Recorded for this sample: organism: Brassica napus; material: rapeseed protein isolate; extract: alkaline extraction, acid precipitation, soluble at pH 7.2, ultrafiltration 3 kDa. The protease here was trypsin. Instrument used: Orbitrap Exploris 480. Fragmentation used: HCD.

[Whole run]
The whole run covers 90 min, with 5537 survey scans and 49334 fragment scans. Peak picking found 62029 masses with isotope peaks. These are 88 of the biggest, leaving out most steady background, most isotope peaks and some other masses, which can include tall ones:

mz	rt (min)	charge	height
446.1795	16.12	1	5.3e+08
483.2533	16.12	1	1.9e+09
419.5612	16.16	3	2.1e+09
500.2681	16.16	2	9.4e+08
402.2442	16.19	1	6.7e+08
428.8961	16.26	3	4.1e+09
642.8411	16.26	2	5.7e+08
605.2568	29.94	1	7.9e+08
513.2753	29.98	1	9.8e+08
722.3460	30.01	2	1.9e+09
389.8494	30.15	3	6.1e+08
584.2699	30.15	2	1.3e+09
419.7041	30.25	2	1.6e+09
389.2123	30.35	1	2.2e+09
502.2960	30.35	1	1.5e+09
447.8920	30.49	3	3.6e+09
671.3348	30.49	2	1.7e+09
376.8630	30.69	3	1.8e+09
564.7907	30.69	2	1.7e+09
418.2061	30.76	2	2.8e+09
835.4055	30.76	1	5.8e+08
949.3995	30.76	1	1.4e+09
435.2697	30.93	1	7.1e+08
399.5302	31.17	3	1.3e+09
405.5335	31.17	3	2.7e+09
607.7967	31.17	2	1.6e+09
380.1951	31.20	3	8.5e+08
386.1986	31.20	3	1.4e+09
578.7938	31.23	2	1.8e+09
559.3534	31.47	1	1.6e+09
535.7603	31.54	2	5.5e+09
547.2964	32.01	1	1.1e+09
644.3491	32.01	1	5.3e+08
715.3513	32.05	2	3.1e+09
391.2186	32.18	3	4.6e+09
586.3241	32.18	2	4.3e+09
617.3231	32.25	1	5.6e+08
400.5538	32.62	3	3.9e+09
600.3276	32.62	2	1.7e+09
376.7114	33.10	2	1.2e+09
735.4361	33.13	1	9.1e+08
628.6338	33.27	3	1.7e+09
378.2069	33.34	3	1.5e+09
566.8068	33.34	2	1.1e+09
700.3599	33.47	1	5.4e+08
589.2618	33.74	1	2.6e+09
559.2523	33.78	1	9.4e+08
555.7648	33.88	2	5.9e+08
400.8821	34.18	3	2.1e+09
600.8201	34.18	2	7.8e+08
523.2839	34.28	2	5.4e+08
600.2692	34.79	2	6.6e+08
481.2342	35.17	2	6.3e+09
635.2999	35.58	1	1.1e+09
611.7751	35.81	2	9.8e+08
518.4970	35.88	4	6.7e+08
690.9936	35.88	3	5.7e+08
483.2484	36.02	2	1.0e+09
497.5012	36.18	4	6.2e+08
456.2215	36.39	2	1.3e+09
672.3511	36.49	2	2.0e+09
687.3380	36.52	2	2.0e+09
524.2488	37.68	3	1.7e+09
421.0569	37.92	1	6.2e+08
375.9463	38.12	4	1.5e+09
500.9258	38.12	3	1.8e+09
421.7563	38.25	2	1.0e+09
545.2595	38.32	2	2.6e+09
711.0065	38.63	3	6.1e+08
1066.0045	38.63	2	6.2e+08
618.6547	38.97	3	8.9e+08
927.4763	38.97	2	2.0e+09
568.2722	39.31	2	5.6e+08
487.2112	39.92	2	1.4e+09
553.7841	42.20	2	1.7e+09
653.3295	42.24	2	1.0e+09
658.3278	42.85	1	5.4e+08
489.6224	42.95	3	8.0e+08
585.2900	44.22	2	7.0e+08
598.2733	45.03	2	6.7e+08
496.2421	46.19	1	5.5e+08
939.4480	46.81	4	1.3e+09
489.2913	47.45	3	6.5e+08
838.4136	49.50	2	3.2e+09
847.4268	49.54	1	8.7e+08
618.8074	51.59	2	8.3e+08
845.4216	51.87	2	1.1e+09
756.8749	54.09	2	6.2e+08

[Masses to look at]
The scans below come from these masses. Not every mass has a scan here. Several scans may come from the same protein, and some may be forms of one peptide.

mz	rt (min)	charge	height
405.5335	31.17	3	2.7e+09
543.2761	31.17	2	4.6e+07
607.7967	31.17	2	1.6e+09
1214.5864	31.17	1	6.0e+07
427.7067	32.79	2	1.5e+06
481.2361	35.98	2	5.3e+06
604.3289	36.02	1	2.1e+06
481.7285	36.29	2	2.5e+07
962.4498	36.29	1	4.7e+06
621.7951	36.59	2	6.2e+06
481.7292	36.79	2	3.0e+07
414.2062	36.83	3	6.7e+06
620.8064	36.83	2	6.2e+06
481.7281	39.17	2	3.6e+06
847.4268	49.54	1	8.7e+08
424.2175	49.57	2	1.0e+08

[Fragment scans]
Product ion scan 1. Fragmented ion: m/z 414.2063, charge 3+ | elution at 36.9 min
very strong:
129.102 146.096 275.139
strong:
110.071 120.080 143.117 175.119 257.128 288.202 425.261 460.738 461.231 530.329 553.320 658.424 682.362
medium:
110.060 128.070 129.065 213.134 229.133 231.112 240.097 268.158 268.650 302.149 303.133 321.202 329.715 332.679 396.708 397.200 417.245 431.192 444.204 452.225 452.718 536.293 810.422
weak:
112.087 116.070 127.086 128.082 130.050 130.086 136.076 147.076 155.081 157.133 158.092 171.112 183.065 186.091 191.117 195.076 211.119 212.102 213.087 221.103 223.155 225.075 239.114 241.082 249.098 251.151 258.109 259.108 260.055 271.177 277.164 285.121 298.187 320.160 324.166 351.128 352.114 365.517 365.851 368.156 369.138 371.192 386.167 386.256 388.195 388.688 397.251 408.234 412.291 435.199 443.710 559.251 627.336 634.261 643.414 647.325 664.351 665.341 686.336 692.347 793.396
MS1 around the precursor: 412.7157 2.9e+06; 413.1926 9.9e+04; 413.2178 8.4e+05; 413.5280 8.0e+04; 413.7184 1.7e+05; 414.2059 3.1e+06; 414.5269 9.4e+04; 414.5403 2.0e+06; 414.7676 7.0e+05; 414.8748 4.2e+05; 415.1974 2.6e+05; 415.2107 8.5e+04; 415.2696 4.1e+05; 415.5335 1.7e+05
Peaks accounted for: 175.12 = y1, 288.20 = y2, 425.26 = y3, 213.13 = y3^2+, 553.32 = y4, 277.16 = y4^2+, 682.36 = y5, 810.42 = y6, 303.13 = b2, 431.19 = b3, 559.25 = b4, 158.09 = y1-NH3, 271.18 = y2-NH3, 408.23 = y3-NH3, 536.29 = y4-NH3, 268.65 = y4-NH3^2+, 664.35 = y5-H2O, 665.34 = y5-NH3, 332.68 = y5-H2O^2+, 793.40 = y6-NH3, 396.71 = y6-H2O^2+, 397.20 = y6-NH3^2+, 460.74 = y7-H2O^2+, 461.23 = y7-NH3^2+, 285.12 = b2-H2O, 128.07 = a1, 275.14 = a2, 223.16 = HL-CO internal, 240.10 = QE-H2O internal, 251.15 = HL internal, 258.11 = QE internal, 368.16 = QQE-H2O internal, 386.17 = QQE internal, 110.07 = imm(H), 112.09 = imm(R-NH3), 120.08 = imm(F)
Shortlist: {"(+26.02)-EFQQEQHLR": "85%"}
Source protein: Napin-1A (P24565)

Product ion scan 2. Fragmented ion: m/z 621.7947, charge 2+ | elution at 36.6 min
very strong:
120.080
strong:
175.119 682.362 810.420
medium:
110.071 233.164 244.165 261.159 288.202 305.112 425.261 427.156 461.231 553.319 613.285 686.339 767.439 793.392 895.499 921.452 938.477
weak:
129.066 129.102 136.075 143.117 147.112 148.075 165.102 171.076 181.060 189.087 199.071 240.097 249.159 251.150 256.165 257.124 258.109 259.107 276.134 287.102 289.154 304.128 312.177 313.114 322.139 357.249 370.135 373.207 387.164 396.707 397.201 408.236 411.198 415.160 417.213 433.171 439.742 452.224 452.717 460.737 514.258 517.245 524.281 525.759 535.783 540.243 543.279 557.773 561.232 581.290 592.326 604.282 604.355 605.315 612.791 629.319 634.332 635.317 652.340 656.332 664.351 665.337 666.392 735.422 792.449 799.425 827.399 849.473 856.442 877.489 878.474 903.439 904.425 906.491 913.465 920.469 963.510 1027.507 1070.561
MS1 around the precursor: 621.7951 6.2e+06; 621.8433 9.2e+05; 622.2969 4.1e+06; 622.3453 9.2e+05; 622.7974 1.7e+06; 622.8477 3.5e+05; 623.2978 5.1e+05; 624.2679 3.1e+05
Against scan 1, this peptide measures about 1.98 Da heavier. Shared peaks include scan 1's y1, y2, y3, y4, y5 and y6. Shifted by that mass: that scan's b2 to 305.11, b3 to 433.17, b4 to 561.23.
Peaks accounted for: 175.12 = y1, 288.20 = y2, 425.26 = y3, 553.32 = y4, 682.36 = y5, 810.42 = y6, 938.48 = y7, 543.28 = y8^2+, 305.11 = b2, 433.17 = b3, 561.23 = b4, 408.24 = y3-NH3, 664.35 = y5-H2O, 665.34 = y5-NH3, 793.39 = y6-NH3, 396.71 = y6-H2O^2+, 397.20 = y6-NH3^2+, 920.47 = y7-H2O, 921.45 = y7-NH3, 460.74 = y7-H2O^2+, 461.23 = y7-NH3^2+, 287.10 = b2-H2O, 415.16 = b3-H2O, 612.79 = p-H2O^2+, 613.29 = p-NH3^2+, 240.10 = QE-H2O internal, 251.15 = HL internal, 257.12 = QQ internal, 258.11 = QE internal, 276.13 = FQ internal, 110.07 = imm(H), 120.08 = imm(F)
Shortlist: {"(+27.99)-EFQQEQHLR": "85%"}
Source protein: Napin-1A (P24565)

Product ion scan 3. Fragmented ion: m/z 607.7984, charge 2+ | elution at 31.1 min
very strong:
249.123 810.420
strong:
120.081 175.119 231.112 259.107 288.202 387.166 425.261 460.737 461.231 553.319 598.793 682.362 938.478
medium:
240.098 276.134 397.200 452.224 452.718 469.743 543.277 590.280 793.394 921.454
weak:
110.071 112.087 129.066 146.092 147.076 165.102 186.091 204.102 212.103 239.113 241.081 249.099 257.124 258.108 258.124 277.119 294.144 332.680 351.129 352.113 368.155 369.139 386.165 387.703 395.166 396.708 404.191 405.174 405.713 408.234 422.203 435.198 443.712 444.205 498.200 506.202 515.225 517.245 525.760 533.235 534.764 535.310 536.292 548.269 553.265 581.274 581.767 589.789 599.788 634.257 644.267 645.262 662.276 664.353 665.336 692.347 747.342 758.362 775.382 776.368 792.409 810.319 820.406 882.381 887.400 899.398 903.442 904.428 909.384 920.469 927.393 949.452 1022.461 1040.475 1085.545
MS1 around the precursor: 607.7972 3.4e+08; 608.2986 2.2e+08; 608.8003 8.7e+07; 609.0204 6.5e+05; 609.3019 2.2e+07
Relative to scan 1, this peptide measures about 26.01 Da lighter. The peaks in common include that scan's y1, y2, y3, y4, y5 and y6. Shifted by that mass: that scan's b2 to 277.12, b3 to 405.17, b4 to 533.24.
Peaks accounted for: 175.12 = y1, 288.20 = y2, 425.26 = y3, 553.32 = y4, 682.36 = y5, 810.42 = y6, 405.71 = y6^2+, 938.48 = y7, 469.74 = y7^2+, 1085.55 = y8, 543.28 = y8^2+, 277.12 = b2, 405.17 = b3, 533.24 = b4, 662.28 = b5, 927.39 = b7, 1040.48 = b8, 408.23 = y3-NH3, 535.31 = y4-H2O, 536.29 = y4-NH3, 664.35 = y5-H2O, 665.34 = y5-NH3, 332.68 = y5-H2O^2+, 792.41 = y6-H2O, 793.39 = y6-NH3, 396.71 = y6-H2O^2+, 397.20 = y6-NH3^2+, 920.47 = y7-H2O, 921.45 = y7-NH3, 460.74 = y7-H2O^2+, 461.23 = y7-NH3^2+, 534.76 = y8-NH3^2+, 259.11 = b2-H2O, 387.17 = b3-H2O, 515.23 = b4-H2O, 644.27 = b5-H2O, 909.38 = b7-H2O, 1022.46 = b8-H2O, 249.12 = a2, 899.40 = a7, 598.79 = p-H2O^2+, 240.10 = QE-H2O internal, 257.12 = QQ internal, 258.11 = QE internal, 276.13 = FQ internal, 368.16 = QQE-H2O internal, 386.17 = QQE internal, 395.17 = EQH internal, 404.19 = FQQ internal, 110.07 = imm(H), 112.09 = imm(R-NH3), 120.08 = imm(F)
Shortlist: {"EFQQEQHLR": "99%"}
Source protein: Napin-1A (P24565)

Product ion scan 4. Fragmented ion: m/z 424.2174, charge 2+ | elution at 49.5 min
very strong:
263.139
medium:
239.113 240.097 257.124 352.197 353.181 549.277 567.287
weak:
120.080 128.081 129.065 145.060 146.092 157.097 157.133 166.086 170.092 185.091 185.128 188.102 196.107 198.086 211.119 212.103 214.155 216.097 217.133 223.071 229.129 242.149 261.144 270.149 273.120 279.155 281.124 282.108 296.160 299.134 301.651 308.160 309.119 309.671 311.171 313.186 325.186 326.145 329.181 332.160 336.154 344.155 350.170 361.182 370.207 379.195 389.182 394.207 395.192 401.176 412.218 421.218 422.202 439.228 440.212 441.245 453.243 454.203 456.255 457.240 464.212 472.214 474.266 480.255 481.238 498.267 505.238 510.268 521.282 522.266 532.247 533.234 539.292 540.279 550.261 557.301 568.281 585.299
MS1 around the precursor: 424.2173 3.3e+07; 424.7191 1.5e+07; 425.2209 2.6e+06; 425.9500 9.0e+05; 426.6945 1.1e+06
Peaks accounted for: 166.09 = y1, 263.14 = y2, 350.17 = y3, 257.12 = b2, 370.21 = b3, 441.25 = b4, 498.27 = b5, 585.30 = b6, 332.16 = y3-H2O, 389.18 = y4-H2O, 239.11 = b2-H2O, 240.10 = b2-NH3, 352.20 = b3-H2O, 353.18 = b3-NH3, 480.26 = b5-H2O, 481.24 = b5-NH3, 567.29 = b6-H2O, 229.13 = a2, 557.30 = a6, 129.07 = AG internal, 145.06 = GS internal, 157.10 = SP-CO internal, 157.13 = LA-CO internal, 185.09 = SP internal, 185.13 = LA internal, 198.09 = AGS-H2O internal, 214.16 = QL-CO internal, 216.10 = AGS internal, 242.15 = QL internal, 313.19 = QLA internal, 329.18 = LAGS internal, 120.08 = imm(F)
Shortlist: {"QQLAGSPF": "99%"}
Source protein: Napin-1A (P24565)

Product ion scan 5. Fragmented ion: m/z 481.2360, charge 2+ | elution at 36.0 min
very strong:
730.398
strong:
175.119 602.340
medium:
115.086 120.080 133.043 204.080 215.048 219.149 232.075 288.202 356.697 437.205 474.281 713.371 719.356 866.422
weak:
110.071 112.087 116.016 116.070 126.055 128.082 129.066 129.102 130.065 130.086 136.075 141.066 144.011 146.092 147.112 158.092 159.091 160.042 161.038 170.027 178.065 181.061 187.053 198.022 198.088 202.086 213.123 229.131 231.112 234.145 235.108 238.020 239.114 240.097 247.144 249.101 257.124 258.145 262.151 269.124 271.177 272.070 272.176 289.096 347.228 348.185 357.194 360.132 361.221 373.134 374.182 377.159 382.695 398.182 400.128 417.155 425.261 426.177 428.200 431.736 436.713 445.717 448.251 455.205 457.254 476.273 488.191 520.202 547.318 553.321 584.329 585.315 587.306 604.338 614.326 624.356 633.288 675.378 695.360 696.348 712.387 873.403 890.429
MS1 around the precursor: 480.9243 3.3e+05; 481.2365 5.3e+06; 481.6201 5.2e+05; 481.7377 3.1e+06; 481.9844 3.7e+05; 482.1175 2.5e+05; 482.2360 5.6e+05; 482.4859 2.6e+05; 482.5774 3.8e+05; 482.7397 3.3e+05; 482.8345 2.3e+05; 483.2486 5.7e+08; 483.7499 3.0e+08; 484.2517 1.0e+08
Peaks accounted for: 175.12 = y1, 288.20 = y2, 474.28 = y3, 602.34 = y4, 730.40 = y5, 890.43 = y6, 445.72 = y6^2+, 232.08 = b2, 360.13 = b3, 488.19 = b4, 158.09 = y1-NH3, 271.18 = y2-NH3, 457.25 = y3-NH3, 584.33 = y4-H2O, 585.32 = y4-NH3, 713.37 = y5-NH3, 873.40 = y6-NH3, 437.21 = y6-NH3^2+, 204.08 = a2, 229.13 = QQ-CO internal, 257.12 = QQ internal, 289.10 = C(+57.02)Q internal, 417.16 = C(+57.02)QQ internal, 112.09 = imm(R-NH3), 133.04 = imm(C(cam)), 159.09 = imm(W)
Shortlist: {"AC(+57.02)QQWIR": "99%"}
Source protein: Napin-1A (P24565)

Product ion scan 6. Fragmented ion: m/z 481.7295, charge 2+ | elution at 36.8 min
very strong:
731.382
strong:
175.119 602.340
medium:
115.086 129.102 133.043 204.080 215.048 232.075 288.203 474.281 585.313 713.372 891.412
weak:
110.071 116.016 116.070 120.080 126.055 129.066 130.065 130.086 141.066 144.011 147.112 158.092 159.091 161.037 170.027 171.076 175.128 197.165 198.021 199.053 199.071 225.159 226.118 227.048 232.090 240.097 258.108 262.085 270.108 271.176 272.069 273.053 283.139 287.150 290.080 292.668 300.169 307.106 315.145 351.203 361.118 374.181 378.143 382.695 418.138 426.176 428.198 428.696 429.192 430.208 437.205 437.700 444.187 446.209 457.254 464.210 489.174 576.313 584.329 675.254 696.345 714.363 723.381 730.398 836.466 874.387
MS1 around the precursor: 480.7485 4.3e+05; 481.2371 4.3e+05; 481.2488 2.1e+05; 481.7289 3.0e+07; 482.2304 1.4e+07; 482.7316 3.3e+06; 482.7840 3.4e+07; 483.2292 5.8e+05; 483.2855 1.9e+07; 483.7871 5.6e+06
Compared with scan 5, the neutral mass is about 0.99 Da heavier. The peaks in common include scan 5's b2, y1, y2, y3 and y4. Shifted by that mass, divided by the ion's charge: that scan's b3 to 361.12, b4 to 489.17, y5 to 731.38, y6 to 891.41, y6^2+ to 446.21.
Peaks accounted for: 175.12 = y1, 288.20 = y2, 474.28 = y3, 602.34 = y4, 731.38 = y5, 891.41 = y6, 446.21 = y6^2+, 232.08 = b2, 361.12 = b3, 489.17 = b4, 675.25 = b5, 158.09 = y1-NH3, 271.18 = y2-NH3, 457.25 = y3-NH3, 584.33 = y4-H2O, 585.31 = y4-NH3, 874.39 = y6-NH3, 437.70 = y6-NH3^2+, 204.08 = a2, 258.11 = Q(+0.98)Q internal, 262.09 = C(+57.02)Q(+0.98)-CO internal, 287.15 = QW-CO internal, 290.08 = C(+57.02)Q(+0.98) internal, 300.17 = WI internal, 315.15 = QW internal, 418.14 = C(+57.02)Q(+0.98)Q internal, 444.19 = Q(+0.98)QW internal, 133.04 = imm(C(cam)), 159.09 = imm(W)
Shortlist: {"AC(+57.02)Q(+0.98)QWIR": "99%"}
Source protein: Napin-1A (P24565)

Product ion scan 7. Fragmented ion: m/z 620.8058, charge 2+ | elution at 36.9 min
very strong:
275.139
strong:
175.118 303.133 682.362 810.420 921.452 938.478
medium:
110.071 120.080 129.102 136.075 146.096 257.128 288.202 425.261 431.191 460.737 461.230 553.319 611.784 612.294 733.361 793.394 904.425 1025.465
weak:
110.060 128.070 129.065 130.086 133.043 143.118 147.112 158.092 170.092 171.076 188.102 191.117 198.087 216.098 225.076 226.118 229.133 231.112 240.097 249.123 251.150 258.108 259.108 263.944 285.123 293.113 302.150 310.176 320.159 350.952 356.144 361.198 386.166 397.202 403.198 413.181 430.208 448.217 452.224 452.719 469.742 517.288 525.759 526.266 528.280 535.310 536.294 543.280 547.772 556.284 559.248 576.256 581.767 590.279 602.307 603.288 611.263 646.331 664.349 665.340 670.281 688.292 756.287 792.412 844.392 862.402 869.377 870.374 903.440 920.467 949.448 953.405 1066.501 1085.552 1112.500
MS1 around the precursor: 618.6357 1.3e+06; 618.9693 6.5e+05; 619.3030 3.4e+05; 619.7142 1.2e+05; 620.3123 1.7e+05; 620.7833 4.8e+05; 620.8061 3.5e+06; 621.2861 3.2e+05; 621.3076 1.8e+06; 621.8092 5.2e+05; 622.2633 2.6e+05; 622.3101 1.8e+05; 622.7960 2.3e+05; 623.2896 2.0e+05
Same neutral mass as scan 1, in a different charge state and at about the same time. Recurring here: that scan's b3, b4, y1, y2, y3, y4, y5 and y6.
Peaks accounted for: 175.12 = y1, 288.20 = y2, 425.26 = y3, 553.32 = y4, 682.36 = y5, 810.42 = y6, 938.48 = y7, 469.74 = y7^2+, 1085.55 = y8, 543.28 = y8^2+, 303.13 = b2, 431.19 = b3, 559.25 = b4, 688.29 = b5, 953.41 = b7, 1066.50 = b8, 158.09 = y1-NH3, 535.31 = y4-H2O, 536.29 = y4-NH3, 664.35 = y5-H2O, 665.34 = y5-NH3, 792.41 = y6-H2O, 793.39 = y6-NH3, 397.20 = y6-NH3^2+, 920.47 = y7-H2O, 921.45 = y7-NH3, 460.74 = y7-H2O^2+, 461.23 = y7-NH3^2+, 285.12 = b2-H2O, 413.18 = b3-H2O, 670.28 = b5-H2O, 128.07 = a1, 275.14 = a2, 403.20 = a3, 612.29 = p-NH3^2+, 240.10 = QE-H2O internal, 251.15 = HL internal, 258.11 = QE internal, 386.17 = QQE internal, 110.07 = imm(H), 120.08 = imm(F)
Shortlist: {"(+26.02)-EFQQEQHLR": "90%"}
Source protein: Napin-1A (P24565)

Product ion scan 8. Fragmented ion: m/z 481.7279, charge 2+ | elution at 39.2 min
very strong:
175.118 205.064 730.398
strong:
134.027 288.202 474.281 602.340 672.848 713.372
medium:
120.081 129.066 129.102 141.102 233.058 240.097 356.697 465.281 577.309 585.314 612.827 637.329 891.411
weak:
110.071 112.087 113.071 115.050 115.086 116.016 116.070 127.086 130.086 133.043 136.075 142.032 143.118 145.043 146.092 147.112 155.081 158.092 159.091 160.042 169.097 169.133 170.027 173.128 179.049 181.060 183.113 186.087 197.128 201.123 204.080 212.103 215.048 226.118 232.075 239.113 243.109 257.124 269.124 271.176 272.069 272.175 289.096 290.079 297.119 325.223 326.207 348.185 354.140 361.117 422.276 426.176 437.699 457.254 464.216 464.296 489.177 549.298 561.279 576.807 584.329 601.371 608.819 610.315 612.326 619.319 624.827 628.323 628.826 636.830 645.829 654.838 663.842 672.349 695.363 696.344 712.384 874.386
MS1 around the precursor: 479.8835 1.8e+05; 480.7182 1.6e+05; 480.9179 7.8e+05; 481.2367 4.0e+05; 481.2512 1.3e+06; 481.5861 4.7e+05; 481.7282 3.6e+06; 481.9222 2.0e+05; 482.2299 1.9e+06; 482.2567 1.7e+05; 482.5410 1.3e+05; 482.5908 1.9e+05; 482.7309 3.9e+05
Peaks accounted for: 175.12 = y1, 288.20 = y2, 474.28 = y3, 602.34 = y4, 891.41 = y6, 232.08 = b2, 361.12 = b3, 489.18 = b4, 158.09 = y1-NH3, 271.18 = y2-NH3, 457.25 = y3-NH3, 584.33 = y4-H2O, 585.31 = y4-NH3, 874.39 = y6-NH3, 437.70 = y6-NH3^2+, 204.08 = a2, 112.09 = imm(R-NH3), 133.04 = imm(C(cam)), 159.09 = imm(W)
Shortlist: {"AC(+57.02)Q(+0.98)QWIR": "30%"}
Source protein: Napin-1A (P24565), if the peptide is right

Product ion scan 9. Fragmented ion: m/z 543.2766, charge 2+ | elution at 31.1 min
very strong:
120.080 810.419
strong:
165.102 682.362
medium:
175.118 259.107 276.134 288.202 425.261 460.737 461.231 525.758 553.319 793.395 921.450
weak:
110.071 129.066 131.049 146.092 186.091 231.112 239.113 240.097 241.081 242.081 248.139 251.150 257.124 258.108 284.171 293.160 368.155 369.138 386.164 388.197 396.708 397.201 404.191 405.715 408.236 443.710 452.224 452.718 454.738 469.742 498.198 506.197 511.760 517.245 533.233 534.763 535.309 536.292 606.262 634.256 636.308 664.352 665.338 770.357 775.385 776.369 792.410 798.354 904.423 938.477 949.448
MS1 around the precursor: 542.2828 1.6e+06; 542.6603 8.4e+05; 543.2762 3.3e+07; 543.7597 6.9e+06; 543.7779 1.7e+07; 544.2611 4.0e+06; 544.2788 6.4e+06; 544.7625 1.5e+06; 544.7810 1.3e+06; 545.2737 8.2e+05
Relative to scan 3, this peptide measures about 129.04 Da lighter. The two peak together, so the shorter may have broken off the longer in the ion source. Shared peaks include scan 3's y2, y3, y4, y5, y6, y6^2+, y7 and y7^2+. Moved by the same mass: scan 3's b3 to 276.13 (b2 here), b4 to 404.19 (b3 here), b5 to 533.23 (b4 here), b7 to 798.35 (b6 here).
Peaks accounted for: 175.12 = y1, 288.20 = y2, 425.26 = y3, 553.32 = y4, 682.36 = y5, 810.42 = y6, 405.72 = y6^2+, 938.48 = y7, 469.74 = y7^2+, 276.13 = b2, 404.19 = b3, 533.23 = b4, 798.35 = b6, 408.24 = y3-NH3, 535.31 = y4-H2O, 536.29 = y4-NH3, 664.35 = y5-H2O, 665.34 = y5-NH3, 792.41 = y6-H2O, 793.40 = y6-NH3, 396.71 = y6-H2O^2+, 397.20 = y6-NH3^2+, 921.45 = y7-NH3, 460.74 = y7-H2O^2+, 461.23 = y7-NH3^2+, 259.11 = b2-NH3, 248.14 = a2, 770.36 = a6, 534.76 = p-NH3^2+, 240.10 = QE-H2O internal, 251.15 = HL internal, 257.12 = QQ internal, 258.11 = QE internal, 368.16 = QQE-H2O internal, 386.16 = QQE internal, 110.07 = imm(H), 120.08 = imm(F)
Shortlist: {"FQQEQHLR": "99%"}
Source protein: Napin-1A (P24565)

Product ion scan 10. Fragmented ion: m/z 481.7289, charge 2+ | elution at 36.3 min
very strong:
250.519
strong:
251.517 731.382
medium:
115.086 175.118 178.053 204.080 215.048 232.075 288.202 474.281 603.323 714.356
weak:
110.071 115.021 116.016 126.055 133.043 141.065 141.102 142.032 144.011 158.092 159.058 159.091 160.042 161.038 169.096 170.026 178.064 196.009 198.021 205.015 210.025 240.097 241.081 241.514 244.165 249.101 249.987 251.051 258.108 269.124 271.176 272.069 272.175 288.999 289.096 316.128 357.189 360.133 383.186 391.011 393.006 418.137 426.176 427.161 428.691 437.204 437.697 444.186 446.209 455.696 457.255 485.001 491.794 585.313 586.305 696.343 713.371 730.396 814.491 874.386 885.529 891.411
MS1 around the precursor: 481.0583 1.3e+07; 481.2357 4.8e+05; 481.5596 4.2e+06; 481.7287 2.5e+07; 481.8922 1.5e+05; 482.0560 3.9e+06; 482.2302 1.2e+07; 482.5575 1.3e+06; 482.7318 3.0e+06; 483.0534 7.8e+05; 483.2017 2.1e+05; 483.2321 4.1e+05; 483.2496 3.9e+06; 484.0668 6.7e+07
The same precursor as scan 6. A modification may sit on another residue here, which would move the fragments between the two sites. The peaks in common include scan 6's b2, y1, y2, y3, y5, y6 and y6^2+.
Peaks accounted for: 175.12 = y1, 288.20 = y2, 474.28 = y3, 603.32 = y4, 731.38 = y5, 891.41 = y6, 446.21 = y6^2+, 232.08 = b2, 360.13 = b3, 158.09 = y1-NH3, 271.18 = y2-NH3, 457.26 = y3-NH3, 585.31 = y4-H2O, 714.36 = y5-NH3, 874.39 = y6-NH3, 437.70 = y6-NH3^2+, 204.08 = a2, 258.11 = QQ(+0.98) internal, 289.10 = C(+57.02)Q internal, 316.13 = Q(+0.98)W internal, 418.14 = C(+57.02)QQ(+0.98) internal, 444.19 = QQ(+0.98)W internal, 133.04 = imm(C(cam)), 159.09 = imm(W)
Shortlist: {"AC(+57.02)QQ(+0.98)WIR": "99%"}
Source protein: Napin-1A (P24565)

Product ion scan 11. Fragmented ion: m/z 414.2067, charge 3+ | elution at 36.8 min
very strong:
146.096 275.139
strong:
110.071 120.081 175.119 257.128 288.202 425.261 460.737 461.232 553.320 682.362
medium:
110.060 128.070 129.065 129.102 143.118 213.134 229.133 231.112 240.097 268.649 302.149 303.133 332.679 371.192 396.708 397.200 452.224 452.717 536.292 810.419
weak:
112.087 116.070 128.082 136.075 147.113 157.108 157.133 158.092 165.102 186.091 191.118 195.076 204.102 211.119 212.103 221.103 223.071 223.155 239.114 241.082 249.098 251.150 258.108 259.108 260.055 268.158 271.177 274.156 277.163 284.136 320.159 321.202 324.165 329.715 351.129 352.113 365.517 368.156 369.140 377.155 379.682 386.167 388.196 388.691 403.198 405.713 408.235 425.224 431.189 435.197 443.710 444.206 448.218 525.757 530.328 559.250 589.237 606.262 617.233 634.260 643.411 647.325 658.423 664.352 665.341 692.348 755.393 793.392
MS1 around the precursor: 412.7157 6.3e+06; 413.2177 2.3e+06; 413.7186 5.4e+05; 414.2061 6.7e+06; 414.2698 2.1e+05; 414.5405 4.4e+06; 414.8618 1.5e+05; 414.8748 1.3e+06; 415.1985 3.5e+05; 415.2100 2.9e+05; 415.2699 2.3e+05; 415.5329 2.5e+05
The same precursor as scan 1 and at about the same time. The peaks in common include that scan's y1, y2, y3, y3^2+, y4, y4^2+, y5 and y6.
Peaks accounted for: 175.12 = y1, 288.20 = y2, 425.26 = y3, 213.13 = y3^2+, 553.32 = y4, 277.16 = y4^2+, 682.36 = y5, 810.42 = y6, 405.71 = y6^2+, 303.13 = b2, 431.19 = b3, 559.25 = b4, 157.11 = y1-H2O, 158.09 = y1-NH3, 271.18 = y2-NH3, 408.24 = y3-NH3, 536.29 = y4-NH3, 268.65 = y4-NH3^2+, 664.35 = y5-H2O, 665.34 = y5-NH3, 332.68 = y5-H2O^2+, 793.39 = y6-NH3, 396.71 = y6-H2O^2+, 397.20 = y6-NH3^2+, 460.74 = y7-H2O^2+, 461.23 = y7-NH3^2+, 128.07 = a1, 275.14 = a2, 403.20 = a3, 223.16 = HL-CO internal, 240.10 = QE-H2O internal, 251.15 = HL internal, 258.11 = QE internal, 368.16 = QQE-H2O internal, 386.17 = QQE internal, 110.07 = imm(H), 112.09 = imm(R-NH3), 120.08 = imm(F)
Shortlist: {"(+26.02)-EFQQEQHLR": "90%"}
Source protein: Napin-1A (P24565)

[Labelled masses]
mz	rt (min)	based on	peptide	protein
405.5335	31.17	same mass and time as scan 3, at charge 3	EFQQEQHLR	Napin-1A (P24565)
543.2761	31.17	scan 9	FQQEQHLR	Napin-1A (P24565)
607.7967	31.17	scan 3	EFQQEQHLR	Napin-1A (P24565)
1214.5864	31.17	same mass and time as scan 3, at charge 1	EFQQEQHLR	Napin-1A (P24565)
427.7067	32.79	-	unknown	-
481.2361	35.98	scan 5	AC(+57.02)QQWIR	Napin-1A (P24565)
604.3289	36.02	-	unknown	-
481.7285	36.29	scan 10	AC(+57.02)QQ(+0.98)WIR	Napin-1A (P24565)
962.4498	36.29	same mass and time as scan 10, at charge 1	AC(+57.02)QQ(+0.98)WIR	Napin-1A (P24565)
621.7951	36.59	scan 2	(+27.99)-EFQQEQHLR	Napin-1A (P24565)
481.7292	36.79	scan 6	AC(+57.02)Q(+0.98)QWIR	Napin-1A (P24565)
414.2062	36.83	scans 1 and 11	(+26.02)-EFQQEQHLR	Napin-1A (P24565)
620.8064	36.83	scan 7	(+26.02)-EFQQEQHLR	Napin-1A (P24565)
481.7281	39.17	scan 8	AC(+57.02)Q(+0.98)QWIR (only a guess)	Napin-1A (P24565), if the peptide is right
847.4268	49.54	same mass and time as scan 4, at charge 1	QQLAGSPF	Napin-1A (P24565)
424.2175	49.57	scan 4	QQLAGSPF	Napin-1A (P24565)

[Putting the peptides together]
- Scans 1, 2, 3, 4, 5, 6, 7, 9, 10 and 11: 4 peptides of Napin-1A (P24565). These scans cover residues 8-31 of its 110 residues. Scan 8 may belong here too.